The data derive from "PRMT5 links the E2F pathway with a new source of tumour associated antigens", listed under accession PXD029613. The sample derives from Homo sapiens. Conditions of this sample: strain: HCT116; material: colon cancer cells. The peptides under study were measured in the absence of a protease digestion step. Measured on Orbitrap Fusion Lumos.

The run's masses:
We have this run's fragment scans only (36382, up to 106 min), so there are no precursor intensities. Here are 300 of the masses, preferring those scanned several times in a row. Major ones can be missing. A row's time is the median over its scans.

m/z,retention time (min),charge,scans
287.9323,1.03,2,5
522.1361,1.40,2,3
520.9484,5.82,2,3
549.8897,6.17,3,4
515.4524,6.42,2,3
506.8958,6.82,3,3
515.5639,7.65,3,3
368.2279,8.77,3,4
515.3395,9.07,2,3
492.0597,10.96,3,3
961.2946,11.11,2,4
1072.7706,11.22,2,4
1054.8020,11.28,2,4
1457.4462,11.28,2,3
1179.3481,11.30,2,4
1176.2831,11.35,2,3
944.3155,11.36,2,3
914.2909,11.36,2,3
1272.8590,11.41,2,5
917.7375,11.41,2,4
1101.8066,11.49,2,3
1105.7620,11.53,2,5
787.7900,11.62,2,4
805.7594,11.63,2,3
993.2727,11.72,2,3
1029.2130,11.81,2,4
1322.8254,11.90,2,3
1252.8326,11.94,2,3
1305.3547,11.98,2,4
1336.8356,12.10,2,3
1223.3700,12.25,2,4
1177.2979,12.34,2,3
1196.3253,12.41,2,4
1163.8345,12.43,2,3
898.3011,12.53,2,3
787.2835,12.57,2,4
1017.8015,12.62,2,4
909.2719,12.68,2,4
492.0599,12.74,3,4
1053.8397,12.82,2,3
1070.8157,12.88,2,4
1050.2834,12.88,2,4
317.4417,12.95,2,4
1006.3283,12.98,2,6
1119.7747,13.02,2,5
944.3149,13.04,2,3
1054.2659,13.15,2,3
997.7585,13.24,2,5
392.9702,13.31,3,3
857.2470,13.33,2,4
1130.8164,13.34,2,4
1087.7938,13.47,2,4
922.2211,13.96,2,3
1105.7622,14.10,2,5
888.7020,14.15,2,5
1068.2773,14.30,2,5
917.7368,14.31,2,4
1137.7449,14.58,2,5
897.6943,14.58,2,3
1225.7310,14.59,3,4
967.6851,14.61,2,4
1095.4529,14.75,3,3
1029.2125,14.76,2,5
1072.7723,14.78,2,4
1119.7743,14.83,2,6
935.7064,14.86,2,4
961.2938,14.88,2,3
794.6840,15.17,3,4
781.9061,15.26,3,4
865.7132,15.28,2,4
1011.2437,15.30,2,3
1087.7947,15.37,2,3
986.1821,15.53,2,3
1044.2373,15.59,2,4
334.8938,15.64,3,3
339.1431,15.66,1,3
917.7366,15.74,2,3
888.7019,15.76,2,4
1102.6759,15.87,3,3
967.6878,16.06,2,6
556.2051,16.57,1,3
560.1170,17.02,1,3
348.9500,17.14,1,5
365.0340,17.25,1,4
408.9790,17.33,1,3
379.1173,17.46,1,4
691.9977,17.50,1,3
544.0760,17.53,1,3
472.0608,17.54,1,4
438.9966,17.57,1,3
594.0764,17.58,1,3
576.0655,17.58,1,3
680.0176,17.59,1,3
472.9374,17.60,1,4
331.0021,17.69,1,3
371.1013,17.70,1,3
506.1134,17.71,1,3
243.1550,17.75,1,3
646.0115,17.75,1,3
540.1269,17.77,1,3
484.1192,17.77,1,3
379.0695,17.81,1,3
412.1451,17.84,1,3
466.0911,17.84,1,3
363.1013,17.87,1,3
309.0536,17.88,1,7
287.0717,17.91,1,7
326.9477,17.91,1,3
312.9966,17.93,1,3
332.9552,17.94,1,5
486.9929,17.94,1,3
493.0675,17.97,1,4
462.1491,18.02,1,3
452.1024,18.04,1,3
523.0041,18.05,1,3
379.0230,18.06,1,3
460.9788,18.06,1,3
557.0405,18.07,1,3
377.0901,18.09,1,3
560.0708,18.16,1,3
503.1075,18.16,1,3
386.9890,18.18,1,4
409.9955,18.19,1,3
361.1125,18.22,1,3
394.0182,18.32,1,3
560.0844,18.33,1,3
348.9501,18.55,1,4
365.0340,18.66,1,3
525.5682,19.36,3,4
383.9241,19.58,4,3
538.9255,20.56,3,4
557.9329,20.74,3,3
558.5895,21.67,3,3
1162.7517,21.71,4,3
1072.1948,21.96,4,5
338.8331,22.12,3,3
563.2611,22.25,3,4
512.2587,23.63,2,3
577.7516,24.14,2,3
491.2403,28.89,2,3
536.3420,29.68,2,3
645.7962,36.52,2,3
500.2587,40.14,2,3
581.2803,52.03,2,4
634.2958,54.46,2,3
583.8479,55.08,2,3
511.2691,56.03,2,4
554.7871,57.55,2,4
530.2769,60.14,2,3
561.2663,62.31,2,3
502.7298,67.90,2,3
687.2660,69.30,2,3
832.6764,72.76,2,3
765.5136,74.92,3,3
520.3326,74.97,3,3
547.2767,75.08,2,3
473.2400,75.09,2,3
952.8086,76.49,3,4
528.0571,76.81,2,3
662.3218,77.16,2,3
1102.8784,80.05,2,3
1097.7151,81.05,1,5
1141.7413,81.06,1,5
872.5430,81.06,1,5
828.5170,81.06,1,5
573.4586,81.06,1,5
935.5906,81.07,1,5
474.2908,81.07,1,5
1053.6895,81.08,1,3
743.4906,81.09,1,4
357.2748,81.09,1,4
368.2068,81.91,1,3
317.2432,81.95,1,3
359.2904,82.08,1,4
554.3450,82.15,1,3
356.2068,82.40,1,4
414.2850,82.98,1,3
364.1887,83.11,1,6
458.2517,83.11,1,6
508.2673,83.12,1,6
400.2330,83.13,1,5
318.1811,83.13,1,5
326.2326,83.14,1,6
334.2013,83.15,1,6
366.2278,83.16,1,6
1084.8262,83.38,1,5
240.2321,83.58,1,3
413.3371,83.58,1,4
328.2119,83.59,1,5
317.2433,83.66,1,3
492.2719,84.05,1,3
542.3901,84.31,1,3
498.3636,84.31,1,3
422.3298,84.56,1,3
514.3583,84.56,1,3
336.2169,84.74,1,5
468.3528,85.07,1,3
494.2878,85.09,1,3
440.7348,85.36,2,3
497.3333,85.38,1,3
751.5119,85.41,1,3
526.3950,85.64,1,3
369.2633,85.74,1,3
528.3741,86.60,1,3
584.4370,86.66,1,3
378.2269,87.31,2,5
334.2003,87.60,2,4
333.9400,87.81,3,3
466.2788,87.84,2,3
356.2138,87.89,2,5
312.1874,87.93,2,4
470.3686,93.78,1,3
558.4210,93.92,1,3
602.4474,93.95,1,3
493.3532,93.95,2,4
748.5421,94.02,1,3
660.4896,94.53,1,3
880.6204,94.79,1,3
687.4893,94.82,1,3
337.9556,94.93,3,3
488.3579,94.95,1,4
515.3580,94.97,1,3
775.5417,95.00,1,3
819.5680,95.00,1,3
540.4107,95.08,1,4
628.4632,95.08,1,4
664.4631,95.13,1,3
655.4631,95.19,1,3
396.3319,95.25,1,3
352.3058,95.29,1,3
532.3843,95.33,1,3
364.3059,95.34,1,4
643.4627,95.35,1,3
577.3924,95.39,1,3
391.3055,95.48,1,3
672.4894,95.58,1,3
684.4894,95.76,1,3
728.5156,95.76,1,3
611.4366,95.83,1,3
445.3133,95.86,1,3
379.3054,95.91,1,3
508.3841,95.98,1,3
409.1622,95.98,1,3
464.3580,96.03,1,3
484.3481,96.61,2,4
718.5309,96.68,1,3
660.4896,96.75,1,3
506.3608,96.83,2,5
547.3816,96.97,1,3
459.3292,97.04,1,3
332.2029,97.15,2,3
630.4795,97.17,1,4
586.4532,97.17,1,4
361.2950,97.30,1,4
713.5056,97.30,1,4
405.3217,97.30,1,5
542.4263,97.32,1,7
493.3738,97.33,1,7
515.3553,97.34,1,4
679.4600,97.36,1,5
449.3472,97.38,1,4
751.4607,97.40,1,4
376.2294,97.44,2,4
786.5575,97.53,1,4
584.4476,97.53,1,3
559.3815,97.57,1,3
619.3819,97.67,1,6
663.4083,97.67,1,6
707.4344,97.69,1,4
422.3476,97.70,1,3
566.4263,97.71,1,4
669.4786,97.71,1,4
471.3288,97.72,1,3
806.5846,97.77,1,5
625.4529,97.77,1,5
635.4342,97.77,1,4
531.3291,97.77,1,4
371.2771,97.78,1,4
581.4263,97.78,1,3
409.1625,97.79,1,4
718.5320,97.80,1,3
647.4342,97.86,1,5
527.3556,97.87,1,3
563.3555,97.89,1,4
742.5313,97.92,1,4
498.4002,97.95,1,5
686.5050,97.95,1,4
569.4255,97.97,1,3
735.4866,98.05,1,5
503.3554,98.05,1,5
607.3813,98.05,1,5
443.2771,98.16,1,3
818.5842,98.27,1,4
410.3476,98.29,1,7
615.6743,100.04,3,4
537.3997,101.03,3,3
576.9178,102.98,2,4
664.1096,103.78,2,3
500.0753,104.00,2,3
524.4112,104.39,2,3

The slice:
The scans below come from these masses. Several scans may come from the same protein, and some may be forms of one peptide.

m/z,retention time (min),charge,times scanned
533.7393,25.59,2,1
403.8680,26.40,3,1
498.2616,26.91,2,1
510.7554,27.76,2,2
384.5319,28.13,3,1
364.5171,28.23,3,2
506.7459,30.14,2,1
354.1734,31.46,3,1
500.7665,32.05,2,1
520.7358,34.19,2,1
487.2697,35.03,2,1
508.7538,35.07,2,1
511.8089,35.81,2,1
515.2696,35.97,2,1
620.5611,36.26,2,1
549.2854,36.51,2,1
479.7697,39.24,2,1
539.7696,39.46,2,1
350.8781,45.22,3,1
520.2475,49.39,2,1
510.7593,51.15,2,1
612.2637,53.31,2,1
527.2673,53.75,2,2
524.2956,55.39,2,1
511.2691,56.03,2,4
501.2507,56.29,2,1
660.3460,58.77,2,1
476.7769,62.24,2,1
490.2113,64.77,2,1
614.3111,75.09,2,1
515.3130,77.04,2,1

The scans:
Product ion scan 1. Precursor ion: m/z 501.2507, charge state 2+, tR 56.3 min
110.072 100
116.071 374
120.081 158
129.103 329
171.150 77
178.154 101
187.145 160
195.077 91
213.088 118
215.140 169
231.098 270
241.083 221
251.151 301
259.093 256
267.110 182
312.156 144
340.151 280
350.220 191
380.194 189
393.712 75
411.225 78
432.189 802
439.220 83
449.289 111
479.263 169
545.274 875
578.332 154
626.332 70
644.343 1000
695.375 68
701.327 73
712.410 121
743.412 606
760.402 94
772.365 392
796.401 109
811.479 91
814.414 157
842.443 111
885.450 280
Peak assignments:
ion	m/z
immonium H	110.072
immonium F	120.081
a2	231.098
b2-H2O	241.083
IH internal	251.151
b2	259.093
HE internal	267.110
b3-H2O	340.151
VIH internal	350.220
IHE internal	380.194
y3	432.189
b4-H2O	439.220
VVIH internal	449.289
VIHE internal	479.263
y4	545.274
y5-H2O	626.332
y5	644.343
y6	743.412
Proposed peptides:
- EEVVIHEF [80%]
- EEVVIEHF [20%]
From: Armadillo repeat-containing protein 3 (ARMC3, Q5W041), if the peptide is right

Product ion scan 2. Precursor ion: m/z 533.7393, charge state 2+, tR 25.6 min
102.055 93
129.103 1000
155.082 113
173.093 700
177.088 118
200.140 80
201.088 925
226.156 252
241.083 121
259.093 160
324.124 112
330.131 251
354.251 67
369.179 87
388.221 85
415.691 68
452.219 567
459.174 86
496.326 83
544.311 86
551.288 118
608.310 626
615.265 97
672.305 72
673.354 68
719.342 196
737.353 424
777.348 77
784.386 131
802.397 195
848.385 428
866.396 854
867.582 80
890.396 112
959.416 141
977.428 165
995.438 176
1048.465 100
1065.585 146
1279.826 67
Peak assignments:
ion	m/z
immonium E	102.055
a2	173.093
y2	177.088
b2	201.088
EE-H2O internal	241.083
EE internal	259.093
y3	324.124
b3	330.131
y7²⁺	369.179
y4-CH4SO	388.221
y4	452.219
b4	459.174
y6-CH4SO	544.311
y5	551.288
y6	608.310
b6	615.265
y7-CH4SO	673.354
y7-H2O	719.342
y7	737.353
y8-CH4SO	802.397
y8-H2O	848.385
y8	866.396
b8	890.396
b9-H2O	959.416
b9	977.428
y9	995.438
Proposed peptides:
- AEEEGVKM[+15.9949]SA [99%]
From: Zinc finger protein 518A (ZNF518A, Q6AHZ1)

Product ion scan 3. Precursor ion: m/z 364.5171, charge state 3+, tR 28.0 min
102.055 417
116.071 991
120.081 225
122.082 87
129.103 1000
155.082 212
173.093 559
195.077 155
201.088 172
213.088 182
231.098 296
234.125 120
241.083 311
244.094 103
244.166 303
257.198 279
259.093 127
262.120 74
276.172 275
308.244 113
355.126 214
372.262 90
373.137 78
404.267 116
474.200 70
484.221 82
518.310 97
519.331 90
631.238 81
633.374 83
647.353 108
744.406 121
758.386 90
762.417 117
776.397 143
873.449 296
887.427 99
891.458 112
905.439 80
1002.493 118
Peak assignments:
ion	m/z
immonium E	102.055
y1	116.071
immonium F	120.081
a2	173.093
b2	201.088
y2	244.166
EEN-H2O internal	355.126
y3	372.262
EEN internal	373.137
FKK internal	404.267
NFKK internal	518.310
y4	519.331
y5	633.374
y6-H2O	744.406
y6	762.417
y7-H2O	873.449
y7	891.458
y8-H2O	1002.493
Proposed peptides:
- AEEENFKKP [99%]
From: Mortality factor 4-like protein 2 (MORF4L2, Q15014)

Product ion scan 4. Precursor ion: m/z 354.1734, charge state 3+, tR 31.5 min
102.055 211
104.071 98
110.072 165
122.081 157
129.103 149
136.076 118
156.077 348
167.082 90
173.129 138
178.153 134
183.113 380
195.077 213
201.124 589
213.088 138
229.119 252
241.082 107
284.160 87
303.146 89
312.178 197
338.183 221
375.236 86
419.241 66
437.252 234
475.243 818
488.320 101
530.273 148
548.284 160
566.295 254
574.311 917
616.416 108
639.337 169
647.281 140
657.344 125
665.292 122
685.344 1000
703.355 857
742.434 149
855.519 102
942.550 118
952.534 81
Peak assignments:
ion	m/z
a1	102.055
immonium H	110.072
immonium Y	136.076
y1	156.077
EV-CO internal	201.124
EV internal	229.119
b2-H2O	241.082
y2	312.178
VYR internal	419.241
y3	475.243
EVYR internal	548.284
y4	574.311
y5-H2O	685.344
y5	703.355
Proposed peptides:
- EEVEVYRH [99%]
From: Transmembrane protein 201 (TMEM201, Q5SNT2)

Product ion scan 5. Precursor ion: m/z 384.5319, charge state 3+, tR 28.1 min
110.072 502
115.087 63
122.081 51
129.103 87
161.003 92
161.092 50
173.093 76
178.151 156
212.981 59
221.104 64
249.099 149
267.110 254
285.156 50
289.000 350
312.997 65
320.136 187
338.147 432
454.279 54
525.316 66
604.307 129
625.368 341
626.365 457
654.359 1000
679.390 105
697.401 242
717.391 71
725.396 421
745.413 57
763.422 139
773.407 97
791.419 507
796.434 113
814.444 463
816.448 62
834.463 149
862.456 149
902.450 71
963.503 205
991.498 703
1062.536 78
Peak assignments:
ion	m/z
immonium H	110.072
y2	161.092
a2	173.093
EH-H2O internal	249.099
EH internal	267.110
b3-H2O	320.136
b3	338.147
PLSR internal	454.279
PLSRA internal	525.316
y6	604.307
PLSRAE internal	654.359
y7	717.391
a7	763.422
b7-H2O	773.407
b7	791.419
y8-H2O	796.434
y8	814.444
a8	834.463
b8	862.456
a9	963.503
b9	991.498
b10	1062.536
Proposed peptides:
- AEHPLSRAEAA [99%]
From: Nucleolar pre-ribosomal-associated protein 1 (URB1, O60287)

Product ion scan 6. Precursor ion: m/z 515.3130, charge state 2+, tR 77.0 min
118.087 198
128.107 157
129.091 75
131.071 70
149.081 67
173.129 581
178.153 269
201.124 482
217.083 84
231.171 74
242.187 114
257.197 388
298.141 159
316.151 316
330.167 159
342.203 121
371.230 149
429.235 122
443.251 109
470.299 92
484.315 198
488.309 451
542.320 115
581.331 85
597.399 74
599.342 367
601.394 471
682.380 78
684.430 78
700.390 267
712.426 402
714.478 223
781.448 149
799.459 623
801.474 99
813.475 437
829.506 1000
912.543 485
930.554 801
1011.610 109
Peak assignments:
ion	m/z
y1	118.087
a2	173.129
b2	201.124
TD internal	217.083
y2	231.171
LK internal	242.187
b3-H2O	298.141
b3	316.151
TDL internal	330.167
y3-H2O	342.203
LKE internal	371.230
b4	429.235
TDLL internal	443.251
y4-H2O	470.299
LLKE internal	484.315
y4	488.309
b5	542.320
y5	601.394
y6	714.478
b7-H2O	781.448
b7	799.459
y7	829.506
b8	912.543
y8	930.554
Proposed peptides:
- VTDLLKELV [99%]
From: Selenocysteine insertion sequence-binding protein 2 (SECISBP2, Q96T21)

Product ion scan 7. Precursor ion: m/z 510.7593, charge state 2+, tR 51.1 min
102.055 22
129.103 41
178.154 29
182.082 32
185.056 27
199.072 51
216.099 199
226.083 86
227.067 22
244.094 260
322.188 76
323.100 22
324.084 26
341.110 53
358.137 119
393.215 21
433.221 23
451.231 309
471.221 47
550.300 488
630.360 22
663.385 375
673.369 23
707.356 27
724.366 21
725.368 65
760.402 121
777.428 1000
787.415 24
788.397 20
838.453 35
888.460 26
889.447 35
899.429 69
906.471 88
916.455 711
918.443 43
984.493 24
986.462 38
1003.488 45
Peak assignments:
ion	m/z
immonium E	102.055
a2	216.099
b2-H2O	226.083
b2-NH3	227.067
b2	244.094
y2	322.188
b3-NH3	341.110
b3	358.137
y3-H2O	433.221
y3	451.231
b4	471.221
y4	550.300
y5	663.385
y6-NH3	760.402
y6	777.428
y7-H2O	888.460
y7-NH3	889.447
y7	906.471
Proposed peptides:
- NENLVERF [99%]
From: Ribonucleoside-diphosphate reductase subunit M2 B (RRM2B, Q7LG56) (or a close relative)

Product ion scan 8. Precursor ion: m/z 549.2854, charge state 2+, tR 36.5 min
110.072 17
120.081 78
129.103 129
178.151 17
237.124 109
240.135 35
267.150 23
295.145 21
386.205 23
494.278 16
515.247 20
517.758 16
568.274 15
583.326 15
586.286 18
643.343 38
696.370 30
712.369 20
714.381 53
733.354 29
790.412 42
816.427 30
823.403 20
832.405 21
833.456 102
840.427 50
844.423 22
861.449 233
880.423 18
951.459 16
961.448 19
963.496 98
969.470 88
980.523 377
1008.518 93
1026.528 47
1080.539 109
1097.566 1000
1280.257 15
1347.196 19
Peak assignments:
ion	m/z
immonium F	120.081
y2	237.124
b2-H2O	240.135
b3	386.205
KAFF internal	494.278
b4	515.247
y5	583.326
b5	643.343
b6-H2O	696.370
y6	712.369
b6	714.381
y7-NH3	823.403
a7	833.456
y7	840.427
b7-NH3	844.423
b7	861.449
y8-H2O	951.459
y8	969.470
a8	980.523
b8	1008.518
parent	1097.566
Proposed peptides:
- KEQEKAFFA [99%]
From: Nuclear factor erythroid 2-related factor 2 (NFE2L2, Q16236)

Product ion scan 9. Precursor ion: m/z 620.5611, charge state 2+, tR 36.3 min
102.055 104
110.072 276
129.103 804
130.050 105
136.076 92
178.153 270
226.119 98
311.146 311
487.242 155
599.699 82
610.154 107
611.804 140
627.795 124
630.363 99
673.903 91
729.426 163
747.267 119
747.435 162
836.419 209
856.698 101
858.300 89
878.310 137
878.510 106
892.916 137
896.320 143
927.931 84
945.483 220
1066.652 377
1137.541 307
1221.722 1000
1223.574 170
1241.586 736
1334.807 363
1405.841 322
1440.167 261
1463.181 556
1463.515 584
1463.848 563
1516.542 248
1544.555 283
Peak assignments: no assignments
Proposed peptides: none found

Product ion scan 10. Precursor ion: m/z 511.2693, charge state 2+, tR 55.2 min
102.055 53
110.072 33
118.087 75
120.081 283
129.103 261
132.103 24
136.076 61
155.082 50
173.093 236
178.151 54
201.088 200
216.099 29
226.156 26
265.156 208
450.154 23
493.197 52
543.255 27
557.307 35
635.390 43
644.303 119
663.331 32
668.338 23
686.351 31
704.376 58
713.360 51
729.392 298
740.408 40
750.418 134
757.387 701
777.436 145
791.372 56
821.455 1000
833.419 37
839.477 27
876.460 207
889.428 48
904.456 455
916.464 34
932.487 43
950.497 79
Peak assignments:
ion	m/z
immonium E	102.055
y1	118.087
immonium F	120.081
a2	173.093
b2	201.088
y2	265.156
b5	543.255
y5	635.390
b6	644.303
a7	729.392
y6	750.418
b7	757.387
y7	821.455
a8	876.460
b8	904.456
y8-H2O	932.487
y8	950.497
Proposed peptides:
- AEADRTLFV [99%]
From: RNA-binding protein 7 (RBM7, Q9Y580)

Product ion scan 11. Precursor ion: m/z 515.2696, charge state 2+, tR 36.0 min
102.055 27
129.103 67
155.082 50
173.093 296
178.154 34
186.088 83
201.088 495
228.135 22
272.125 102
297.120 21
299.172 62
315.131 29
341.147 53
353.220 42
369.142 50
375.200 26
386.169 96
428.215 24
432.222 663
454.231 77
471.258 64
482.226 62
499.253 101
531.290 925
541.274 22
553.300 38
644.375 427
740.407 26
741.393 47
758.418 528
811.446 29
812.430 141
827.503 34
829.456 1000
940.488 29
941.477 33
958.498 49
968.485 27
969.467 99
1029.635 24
Peak assignments:
ion	m/z
immonium E	102.055
a2	173.093
AN internal	186.088
b2	201.088
NL internal	228.135
b3	272.125
EAN-H2O internal	297.120
ANL internal	299.172
EAN internal	315.131
b4-NH3	369.142
y3	375.200
b4	386.169
EANL internal	428.215
y4	432.222
a5	471.258
b5-NH3	482.226
b5	499.253
y5	531.290
y6	644.375
y7-H2O	740.407
y7-NH3	741.393
y7	758.418
b8	811.446
y8-NH3	812.430
y8	829.456
b9	940.488
y9-NH3	941.477
y9	958.498
Proposed peptides:
- AEANLVGREA [99%]
From: Neurabin-1 (PPP1R9A, Q9ULJ8)

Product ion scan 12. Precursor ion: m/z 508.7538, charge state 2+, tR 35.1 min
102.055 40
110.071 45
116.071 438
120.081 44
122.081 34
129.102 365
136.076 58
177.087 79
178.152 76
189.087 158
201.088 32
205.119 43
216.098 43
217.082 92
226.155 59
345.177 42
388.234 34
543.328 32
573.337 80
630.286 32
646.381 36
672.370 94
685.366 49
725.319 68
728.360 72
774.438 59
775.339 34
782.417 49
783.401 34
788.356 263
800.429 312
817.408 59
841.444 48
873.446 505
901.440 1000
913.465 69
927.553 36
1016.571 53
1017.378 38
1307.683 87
Peak assignments:
ion	m/z
immonium E	102.055
y1	116.071
a2	189.087
b2	217.082
y5	543.328
b5	630.286
y6	672.370
y7-H2O	782.417
y7-NH3	783.401
b7	788.356
y7	800.429
a8	873.446
b8	901.440
Proposed peptides:
- SEQERTGLP [99%]
From: WD repeat-containing protein 37 (WDR37, Q9Y2I8)
Apparently also in the isolation window: NEQEKVLSA [z=2] - y2 177.087, y6 646.381, b6 728.360, y7 774.438, b7 841.444

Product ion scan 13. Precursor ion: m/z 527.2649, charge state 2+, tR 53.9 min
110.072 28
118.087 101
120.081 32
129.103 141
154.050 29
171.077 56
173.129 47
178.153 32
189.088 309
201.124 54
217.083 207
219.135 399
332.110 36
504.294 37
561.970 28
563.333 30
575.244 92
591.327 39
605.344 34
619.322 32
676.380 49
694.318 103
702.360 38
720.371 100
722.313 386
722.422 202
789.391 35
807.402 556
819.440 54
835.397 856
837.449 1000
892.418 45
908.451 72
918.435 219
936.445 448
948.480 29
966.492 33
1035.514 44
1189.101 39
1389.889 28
Peak assignments:
ion	m/z
y1	118.087
immonium F	120.081
a2	189.088
y2-H2O	201.124
b2	217.083
y2	219.135
b3	332.110
SRFI internal	504.294
b5	575.244
a6	694.318
b6	722.313
y6	722.422
a7	807.402
y7-H2O	819.440
b7	835.397
y7	837.449
a8	908.451
b8-H2O	918.435
b8	936.445
y8-H2O	948.480
y8	966.492
Proposed peptides:
- SEDSRFITV [99%]
From: Receptor-type tyrosine-protein phosphatase gamma (PTPRG, P23470)

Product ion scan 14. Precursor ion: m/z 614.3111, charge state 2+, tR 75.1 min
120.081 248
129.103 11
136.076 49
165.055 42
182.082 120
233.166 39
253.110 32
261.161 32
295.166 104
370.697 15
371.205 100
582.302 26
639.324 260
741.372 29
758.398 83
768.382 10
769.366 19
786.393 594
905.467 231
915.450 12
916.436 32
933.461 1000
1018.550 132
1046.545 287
Peak assignments:
ion	m/z
immonium F	120.081
immonium Y	136.076
y1	182.082
FL-CO internal	233.166
FL internal	261.161
y2	295.166
b3	371.205
b5	582.302
b6	639.324
a7	758.398
b7-H2O	768.382
b7-NH3	769.366
b7	786.393
a8	905.467
b8-H2O	915.450
b8-NH3	916.436
b8	933.461
a9	1018.550
b9	1046.545
Proposed peptides:
- RVDPNGFFLY [99%]
From: 1-phosphatidylinositol 4,5-bisphosphate phosphodiesterase beta-3 (PLCB3, Q01970)

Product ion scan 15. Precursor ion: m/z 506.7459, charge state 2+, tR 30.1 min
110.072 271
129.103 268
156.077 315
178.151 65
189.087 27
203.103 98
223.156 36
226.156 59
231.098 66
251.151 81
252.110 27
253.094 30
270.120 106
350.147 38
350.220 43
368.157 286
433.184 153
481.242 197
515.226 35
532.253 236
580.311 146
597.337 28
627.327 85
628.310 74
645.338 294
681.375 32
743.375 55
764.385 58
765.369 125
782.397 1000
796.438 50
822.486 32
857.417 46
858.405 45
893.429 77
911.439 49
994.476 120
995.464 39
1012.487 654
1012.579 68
Peak assignments:
ion	m/z
immonium H	110.072
y1	156.077
a2	203.103
HL-CO internal	223.156
b2	231.098
HL internal	251.151
y2-H2O	252.110
y2-NH3	253.094
y2	270.120
b3-H2O	350.147
HLV internal	350.220
b3	368.157
y3	433.184
b4	481.242
y4-NH3	515.226
y4	532.253
b5	580.311
y5-NH3	628.310
y5	645.338
b6	743.375
y6-NH3	765.369
y6	782.397
b7	857.417
y7-H2O	893.429
y7	911.439
parent	1012.487
Proposed peptides:
- TEHLVYNH [99%]
From: Kunitz-type protease inhibitor 1 (SPINT1, O43278)

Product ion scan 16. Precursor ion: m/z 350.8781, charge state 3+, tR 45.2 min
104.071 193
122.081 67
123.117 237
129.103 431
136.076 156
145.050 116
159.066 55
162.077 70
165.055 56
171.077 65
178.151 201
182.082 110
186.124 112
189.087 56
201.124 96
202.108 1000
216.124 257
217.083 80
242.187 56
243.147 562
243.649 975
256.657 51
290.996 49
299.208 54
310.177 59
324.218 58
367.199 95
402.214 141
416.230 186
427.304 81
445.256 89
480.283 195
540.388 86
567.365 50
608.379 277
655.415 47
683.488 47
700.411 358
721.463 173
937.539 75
Peak assignments:
ion	m/z
immonium Y	136.076
y1	182.082
y2	310.177
y3	367.199
y4	480.283
y5	608.379
y6	721.463
y8	937.539
Proposed peptides:
- LTDIKLGKY [99%]
From: Bifunctional 3'-5' exonuclease/ATP-dependent helicase WRN (WRN, Q14191)

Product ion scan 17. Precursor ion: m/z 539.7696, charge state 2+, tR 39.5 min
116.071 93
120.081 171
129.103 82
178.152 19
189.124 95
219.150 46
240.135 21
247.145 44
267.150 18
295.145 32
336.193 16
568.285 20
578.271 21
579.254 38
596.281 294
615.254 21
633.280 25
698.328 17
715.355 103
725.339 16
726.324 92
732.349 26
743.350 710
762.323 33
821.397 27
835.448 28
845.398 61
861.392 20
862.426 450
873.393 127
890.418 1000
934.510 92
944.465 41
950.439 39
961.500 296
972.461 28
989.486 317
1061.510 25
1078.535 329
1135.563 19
Peak assignments:
ion	m/z
immonium F	120.081
y2	189.124
FV-CO internal	219.150
b2-H2O	240.135
FV internal	247.145
FF-CO internal	267.150
FF internal	295.145
y3	336.193
a5	568.285
b5-H2O	578.271
b5-NH3	579.254
b5	596.281
a6	715.355
b6-H2O	725.339
b6-NH3	726.324
b6	743.350
y7	821.397
a7	862.426
b7-NH3	873.393
b7	890.418
y8	950.439
b8-NH3	972.461
b8	989.486
parent	1078.535
Proposed peptides:
- KENSHFFVA [99%]
From: Tubulin-specific chaperone C (TBCC, Q15814)

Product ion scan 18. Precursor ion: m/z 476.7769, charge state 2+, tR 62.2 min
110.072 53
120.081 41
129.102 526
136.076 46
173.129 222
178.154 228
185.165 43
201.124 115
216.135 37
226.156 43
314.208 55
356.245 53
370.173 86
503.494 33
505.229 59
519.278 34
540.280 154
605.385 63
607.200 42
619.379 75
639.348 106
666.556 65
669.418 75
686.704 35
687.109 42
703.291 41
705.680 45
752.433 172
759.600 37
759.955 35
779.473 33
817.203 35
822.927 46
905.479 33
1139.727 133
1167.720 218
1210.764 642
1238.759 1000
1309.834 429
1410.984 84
Peak assignments:
ion	m/z
immonium H	110.072
a2	173.129
b2	201.124
b3	314.208
y3	370.173
y5	540.280
y6	639.348
y7	752.433
Proposed peptides:
- SLLVGIHDV [85%]
From: Phosphatidylinositol 5-phosphate 4-kinase type-2 alpha (PIP4K2A, P48426) (or a close relative)

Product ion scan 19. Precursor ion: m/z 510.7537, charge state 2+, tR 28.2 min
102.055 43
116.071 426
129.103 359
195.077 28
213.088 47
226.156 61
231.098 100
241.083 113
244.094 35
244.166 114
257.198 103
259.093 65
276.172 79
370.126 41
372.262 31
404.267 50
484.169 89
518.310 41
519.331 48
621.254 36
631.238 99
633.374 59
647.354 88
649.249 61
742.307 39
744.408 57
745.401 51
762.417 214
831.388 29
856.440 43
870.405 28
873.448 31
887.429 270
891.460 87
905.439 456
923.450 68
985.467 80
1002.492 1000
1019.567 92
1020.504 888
Relative to scan 3, this peptide measures about 71.04 Da lighter. Recurring here: scan 3's y1, y2, y3, y4, y5, y6 and y7.
Peak assignments:
ion	m/z
a1	102.055
y1	116.071
y2-H2O	226.156
a2	231.098
b2-H2O	241.083
EN internal	244.094
y2	244.166
KK internal	257.198
b2	259.093
FK internal	276.172
b3-H2O	370.126
y3	372.262
FKK internal	404.267
b4-H2O	484.169
NFKK internal	518.310
y4	519.331
a5	621.254
b5-H2O	631.238
y5	633.374
b5	649.249
y6-H2O	744.408
y6	762.417
y7-H2O	873.448
b7-H2O	887.429
y7	891.460
b7	905.439
parent	1020.504
Proposed peptides:
- EEENFKKP [99%]
From: Mortality factor 4-like protein 2 (MORF4L2, Q15014)

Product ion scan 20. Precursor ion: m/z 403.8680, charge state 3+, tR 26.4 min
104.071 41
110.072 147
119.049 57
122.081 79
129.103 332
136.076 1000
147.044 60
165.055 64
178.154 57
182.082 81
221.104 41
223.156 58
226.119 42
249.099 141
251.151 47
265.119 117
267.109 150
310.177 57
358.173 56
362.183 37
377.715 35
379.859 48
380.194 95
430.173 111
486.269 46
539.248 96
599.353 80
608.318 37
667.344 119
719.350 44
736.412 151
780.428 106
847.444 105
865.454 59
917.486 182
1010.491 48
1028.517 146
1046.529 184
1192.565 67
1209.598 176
Peak assignments:
ion	m/z
immonium H	110.072
immonium Y	136.076
y1	182.082
HI-CO internal	223.156
EH-H2O internal	249.099
HI internal	251.151
a2	265.119
EH internal	267.109
y2	310.177
KND internal	358.173
EHI-H2O internal	362.183
EHI internal	380.194
b3	430.173
KNDK internal	486.269
y4	539.248
y5	667.344
y6	780.428
y7	917.486
b8	1028.517
y8	1046.529
parent	1209.598
Proposed peptides:
- YEHIKNDKY [99%]
From: E3 ubiquitin-protein ligase MARCHF6 (MARCHF6, O60337)

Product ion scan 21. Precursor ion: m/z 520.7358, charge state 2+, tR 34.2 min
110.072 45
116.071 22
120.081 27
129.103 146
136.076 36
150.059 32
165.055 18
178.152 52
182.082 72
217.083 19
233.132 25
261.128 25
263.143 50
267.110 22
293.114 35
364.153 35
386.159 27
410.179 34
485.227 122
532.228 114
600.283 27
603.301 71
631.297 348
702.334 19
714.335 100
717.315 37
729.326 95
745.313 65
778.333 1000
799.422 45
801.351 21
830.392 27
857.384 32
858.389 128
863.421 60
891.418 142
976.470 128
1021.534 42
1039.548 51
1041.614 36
Peak assignments:
ion	m/z
immonium H	110.072
y1	150.059
M[+15.9949]L-CO internal	233.132
M[+15.9949]L internal	261.128
y2	263.143
b2	267.110
b3-H2O	386.159
y3	410.179
b4	532.228
a5	603.301
b5	631.297
b6-CH4SO	714.335
b6	778.333
a7	863.421
b7	891.418
Proposed peptides:
- HEHQVM[+15.9949]LM [99%]
From: Non-POU domain-containing octamer-binding protein (NONO, Q15233)

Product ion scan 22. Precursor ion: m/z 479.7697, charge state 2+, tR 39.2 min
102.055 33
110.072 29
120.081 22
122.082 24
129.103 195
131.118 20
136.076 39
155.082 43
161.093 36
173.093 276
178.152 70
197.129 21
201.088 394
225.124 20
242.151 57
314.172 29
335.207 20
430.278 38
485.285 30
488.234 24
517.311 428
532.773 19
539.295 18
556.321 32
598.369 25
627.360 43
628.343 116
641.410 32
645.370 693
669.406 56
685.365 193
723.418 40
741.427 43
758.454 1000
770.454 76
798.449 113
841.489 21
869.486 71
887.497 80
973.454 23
Peak assignments:
ion	m/z
immonium E	102.055
y2	161.093
a2	173.093
b2	201.088
LQ internal	242.151
b3	314.172
y4	430.278
LQSR internal	485.285
y5	517.311
y6-H2O	627.360
y6-NH3	628.343
y6	645.370
b6	685.365
y7-NH3	741.427
y7	758.454
a7	770.454
b7	798.449
a8	841.489
b8	869.486
y8	887.497
Proposed peptides:
- AELQSRLAA [99%]
From: Trafficking protein particle complex subunit 5 (TRAPPC5, Q8IUR0)

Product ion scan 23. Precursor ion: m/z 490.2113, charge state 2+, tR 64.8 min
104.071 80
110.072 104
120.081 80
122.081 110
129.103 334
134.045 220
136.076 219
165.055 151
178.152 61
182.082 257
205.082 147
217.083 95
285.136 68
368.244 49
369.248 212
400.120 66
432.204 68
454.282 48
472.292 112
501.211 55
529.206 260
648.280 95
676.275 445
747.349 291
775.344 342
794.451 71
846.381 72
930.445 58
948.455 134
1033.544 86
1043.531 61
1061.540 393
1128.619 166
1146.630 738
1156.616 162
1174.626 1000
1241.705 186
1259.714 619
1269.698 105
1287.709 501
Peak assignments:
ion	m/z
immonium H	110.072
immonium F	120.081
y1	134.045
y2	205.082
a2	217.083
FHF internal	432.204
a4	501.211
b4	529.206
a5	648.280
b5	676.275
a6	747.349
b6	775.344
b7	846.381
Proposed peptides:
- DEFHFVAD [95%]
From: E3 ubiquitin-protein ligase TRIP12 (TRIP12, Q14669)

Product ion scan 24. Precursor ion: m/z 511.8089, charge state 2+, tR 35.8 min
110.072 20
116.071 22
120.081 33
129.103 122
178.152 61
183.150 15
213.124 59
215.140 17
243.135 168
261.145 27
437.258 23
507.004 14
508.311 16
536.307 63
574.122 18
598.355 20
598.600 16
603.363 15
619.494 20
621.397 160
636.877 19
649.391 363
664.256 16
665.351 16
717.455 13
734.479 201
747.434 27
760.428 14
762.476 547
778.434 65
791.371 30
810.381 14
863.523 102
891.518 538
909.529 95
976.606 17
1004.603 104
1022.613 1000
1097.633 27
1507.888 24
Peak assignments:
ion	m/z
immonium H	110.072
y2-H2O	243.135
y2	261.145
b8-H2O²⁺	437.258
a5	508.311
b5	536.307
a6	621.397
b6	649.391
a7	734.479
b7	762.476
a8	863.523
b8	891.518
parent	1022.613
Proposed peptides:
- KRGGHLLEL [98%]
From: Lanosterol synthase (LSS, P48449)

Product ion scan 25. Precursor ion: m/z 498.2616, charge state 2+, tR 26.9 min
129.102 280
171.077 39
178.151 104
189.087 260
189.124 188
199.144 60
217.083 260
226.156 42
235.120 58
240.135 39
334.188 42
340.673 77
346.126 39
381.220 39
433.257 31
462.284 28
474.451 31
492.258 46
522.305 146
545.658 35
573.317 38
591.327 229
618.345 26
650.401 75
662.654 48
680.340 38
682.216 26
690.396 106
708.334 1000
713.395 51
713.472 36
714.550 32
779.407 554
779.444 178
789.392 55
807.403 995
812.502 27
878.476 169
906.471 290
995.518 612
Peak assignments:
ion	m/z
a2	189.087
y2	189.124
VV internal	199.144
b2	217.083
KP internal	226.156
PH internal	235.120
PHV internal	334.188
b3	346.126
y7-H2O²⁺	381.220
PHVV internal	433.257
KPHV internal	462.284
EKPH internal	492.258
y5	522.305
y6	650.401
a6	680.340
b6	708.334
a7	779.407
y7	779.444
b7-H2O	789.392
b7	807.403
a8	878.476
b8	906.471
parent	995.518
Proposed peptides:
- SEEKPHVVA [99%]
From: Glycogen [starch] synthase, muscle (GYS1, P13807)

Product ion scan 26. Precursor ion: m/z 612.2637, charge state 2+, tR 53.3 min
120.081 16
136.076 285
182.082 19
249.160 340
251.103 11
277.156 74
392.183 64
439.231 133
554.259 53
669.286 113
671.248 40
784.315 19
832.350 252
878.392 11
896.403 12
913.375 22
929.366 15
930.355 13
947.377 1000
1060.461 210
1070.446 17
Peak assignments:
ion	m/z
immonium Y	136.076
y1	182.082
a2	249.160
b2	277.156
b3	392.183
y3	439.231
y4	554.259
y5	669.286
y6	832.350
y7-H2O	929.366
y7-NH3	930.355
y7	947.377
y8	1060.461
Proposed peptides:
- YLDYDDTRY [99%]
From: Nucleolar complex protein 4 homolog (NOC4L, Q9BVI4)

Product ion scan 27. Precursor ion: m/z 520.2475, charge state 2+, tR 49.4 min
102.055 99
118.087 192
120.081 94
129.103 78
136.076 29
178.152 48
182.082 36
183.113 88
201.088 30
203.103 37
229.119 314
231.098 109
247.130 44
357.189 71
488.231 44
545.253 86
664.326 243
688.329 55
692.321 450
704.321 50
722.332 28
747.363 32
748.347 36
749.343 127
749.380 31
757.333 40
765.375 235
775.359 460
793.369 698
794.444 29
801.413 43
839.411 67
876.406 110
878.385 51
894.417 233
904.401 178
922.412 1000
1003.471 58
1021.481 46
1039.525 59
Peak assignments:
ion	m/z
immonium E	102.055
y1	118.087
immonium F	120.081
b2	201.088
TE-CO internal	203.103
y2-H2O	229.119
TE internal	231.098
y2	247.130
b3	357.189
b4	488.231
b5	545.253
a6	664.326
b6	692.321
a7	765.375
b7-H2O	775.359
b7	793.369
y7	839.411
a8	894.417
b8-H2O	904.401
b8	922.412
Proposed peptides:
- AERMGFTEV [99%]
From: Double-stranded RNA-specific adenosine deaminase (ADAR, P55265)

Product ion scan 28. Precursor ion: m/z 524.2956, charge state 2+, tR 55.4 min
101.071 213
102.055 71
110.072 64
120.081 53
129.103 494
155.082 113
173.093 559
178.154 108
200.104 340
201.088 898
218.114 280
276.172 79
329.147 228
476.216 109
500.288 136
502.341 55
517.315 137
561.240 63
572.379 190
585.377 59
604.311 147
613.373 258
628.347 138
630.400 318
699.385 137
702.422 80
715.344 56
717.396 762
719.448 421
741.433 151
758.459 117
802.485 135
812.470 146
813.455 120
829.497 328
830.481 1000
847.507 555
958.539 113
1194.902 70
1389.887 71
Peak assignments:
ion	m/z
immonium Q	101.071
immonium E	102.055
immonium F	120.081
a2	173.093
y2-H2O	200.104
b2	201.088
y2	218.114
FK internal	276.172
b3	329.147
b4	476.216
FKLI internal	502.341
QFKL internal	517.315
y5	572.379
b5	604.311
b6-H2O	699.385
y6-NH3	702.422
b6	717.396
y6	719.448
a7	802.485
b7-H2O	812.470
b7-NH3	813.455
b7	830.481
y7	847.507
b8	958.539
Proposed peptides:
- AEQFKLIQA [99%]
From: DnaJ homolog subfamily C member 21 (DNAJC21, Q5F1R6)

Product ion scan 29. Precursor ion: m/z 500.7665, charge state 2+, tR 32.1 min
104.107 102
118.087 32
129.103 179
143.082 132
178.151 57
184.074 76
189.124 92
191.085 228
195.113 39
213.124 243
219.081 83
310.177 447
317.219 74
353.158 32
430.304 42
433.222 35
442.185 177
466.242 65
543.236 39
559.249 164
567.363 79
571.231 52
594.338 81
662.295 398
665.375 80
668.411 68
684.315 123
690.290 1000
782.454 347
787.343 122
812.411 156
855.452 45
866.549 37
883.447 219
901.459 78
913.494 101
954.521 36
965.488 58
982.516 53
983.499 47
Peak assignments:
ion	m/z
y1	118.087
y2	189.124
a2	191.085
b2	219.081
y3	317.219
NTH internal	353.158
y4	430.304
b8-H2O²⁺	433.222
NTHL internal	466.242
a5	543.236
y5	567.363
b5	571.231
y6	668.411
b6	684.315
y7	782.454
b7	812.411
a8	855.452
b8	883.447
y8	913.494
Proposed peptides:
- SMNTHLKAV [99%]
From: Small nuclear ribonucleoprotein Sm D1 (SNRPD1, P62314)

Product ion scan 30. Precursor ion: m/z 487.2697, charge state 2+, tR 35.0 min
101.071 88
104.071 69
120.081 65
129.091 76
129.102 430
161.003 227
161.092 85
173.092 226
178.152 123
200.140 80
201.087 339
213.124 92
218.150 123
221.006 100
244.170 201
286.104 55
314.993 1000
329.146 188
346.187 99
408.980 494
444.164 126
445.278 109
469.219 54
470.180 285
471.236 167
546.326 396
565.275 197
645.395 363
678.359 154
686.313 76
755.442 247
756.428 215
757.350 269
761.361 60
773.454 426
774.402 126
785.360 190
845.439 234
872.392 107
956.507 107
Peak assignments:
ion	m/z
immonium Q	101.071
a2	173.092
y2-H2O	200.140
b2	201.087
y2	218.150
b3	329.146
y5	445.278
y6	546.326
y7	645.395
y8-H2O	755.442
y8-NH3	756.428
y8	773.454
Proposed peptides:
- AEQVTGGIKA [99%]
From: Platelet-activating factor acetylhydrolase IB subunit alpha1 (PAFAH1B3, Q15102)

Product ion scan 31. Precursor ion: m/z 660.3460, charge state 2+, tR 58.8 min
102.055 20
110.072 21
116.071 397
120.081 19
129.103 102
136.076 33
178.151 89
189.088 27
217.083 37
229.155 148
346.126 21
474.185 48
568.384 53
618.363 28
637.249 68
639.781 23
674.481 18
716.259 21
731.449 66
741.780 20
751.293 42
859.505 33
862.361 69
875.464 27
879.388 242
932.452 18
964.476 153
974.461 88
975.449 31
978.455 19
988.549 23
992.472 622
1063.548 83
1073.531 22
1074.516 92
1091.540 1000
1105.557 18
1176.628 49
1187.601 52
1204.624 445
Peak assignments:
ion	m/z
immonium E	102.055
y1	116.071
immonium Y	136.076
a2	189.088
b2	217.083
y2	229.155
b3	346.126
b4	474.185
b5	637.249
b6	751.293
b7-NH3	862.361
b7	879.388
a8	964.476
b8-H2O	974.461
b8-NH3	975.449
b8	992.472
a9	1063.548
b9-H2O	1073.531
b9-NH3	1074.516
b9	1091.540
a10	1176.628
b10-NH3	1187.601
b10	1204.624
Proposed peptides:
- SEEQYNKIVIP [99%]
From: Exosome RNA helicase MTR4 (MTREX, P42285)

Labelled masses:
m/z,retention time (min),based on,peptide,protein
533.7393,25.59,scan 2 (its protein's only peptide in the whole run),AEEEGVKM[+15.9949]SA,ZNF518A (rests on one peptide)
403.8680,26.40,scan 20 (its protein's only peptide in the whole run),YEHIKNDKY,MARCHF6 (rests on one peptide)
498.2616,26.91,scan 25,SEEKPHVVA,GYS1
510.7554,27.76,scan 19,EEENFKKP,MORF4L2
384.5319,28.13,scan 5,AEHPLSRAEAA,URB1
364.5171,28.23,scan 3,AEEENFKKP,MORF4L2
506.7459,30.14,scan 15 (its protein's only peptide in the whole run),TEHLVYNH,SPINT1 (rests on one peptide)
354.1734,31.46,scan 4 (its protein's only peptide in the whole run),EEVEVYRH,TMEM201 (rests on one peptide)
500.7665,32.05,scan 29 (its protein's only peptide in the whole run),SMNTHLKAV,SNRPD1 (rests on one peptide)
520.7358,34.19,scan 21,HEHQVM[+15.9949]LM,NONO
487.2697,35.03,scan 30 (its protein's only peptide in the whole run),AEQVTGGIKA,PAFAH1B3 (rests on one peptide)
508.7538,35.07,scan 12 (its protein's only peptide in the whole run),SEQERTGLP,WDR37 (rests on one peptide)
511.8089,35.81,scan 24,KRGGHLLEL,LSS
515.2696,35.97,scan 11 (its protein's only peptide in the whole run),AEANLVGREA,PPP1R9A (rests on one peptide)
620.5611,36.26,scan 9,no label,-
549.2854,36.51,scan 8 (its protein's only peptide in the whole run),KEQEKAFFA,NFE2L2 (rests on one peptide)
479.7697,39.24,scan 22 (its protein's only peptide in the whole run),AELQSRLAA,TRAPPC5 (rests on one peptide)
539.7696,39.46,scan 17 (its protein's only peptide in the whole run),KENSHFFVA,TBCC (rests on one peptide)
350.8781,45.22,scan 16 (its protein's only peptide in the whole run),LTDIKLGKY,WRN (rests on one peptide)
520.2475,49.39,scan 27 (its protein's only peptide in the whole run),AERMGFTEV,ADAR (rests on one peptide)
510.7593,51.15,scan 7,NENLVERF,RRM2B (or a close relative)
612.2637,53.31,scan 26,YLDYDDTRY,NOC4L
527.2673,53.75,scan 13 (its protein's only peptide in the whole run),SEDSRFITV,PTPRG (rests on one peptide)
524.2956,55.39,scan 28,AEQFKLIQA,DNAJC21
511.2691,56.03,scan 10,AEADRTLFV,RBM7
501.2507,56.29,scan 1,EEVVIHEF (uncertain),"ARMC3, if the peptide is right"
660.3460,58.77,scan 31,SEEQYNKIVIP,MTREX
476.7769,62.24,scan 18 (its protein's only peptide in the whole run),SLLVGIHDV,PIP4K2A (or a close relative) (rests on one peptide)
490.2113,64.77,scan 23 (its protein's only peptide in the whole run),DEFHFVAD,TRIP12 (rests on one peptide)
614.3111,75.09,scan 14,RVDPNGFFLY,PLCB3
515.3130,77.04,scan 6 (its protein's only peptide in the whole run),VTDLLKELV,SECISBP2 (rests on one peptide)

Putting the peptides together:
- Scans 3 and 19: 2 peptides of Mortality factor 4-like protein 2 (MORF4L2, Q15014). These scans cover residues 16-24 of its 288 residues.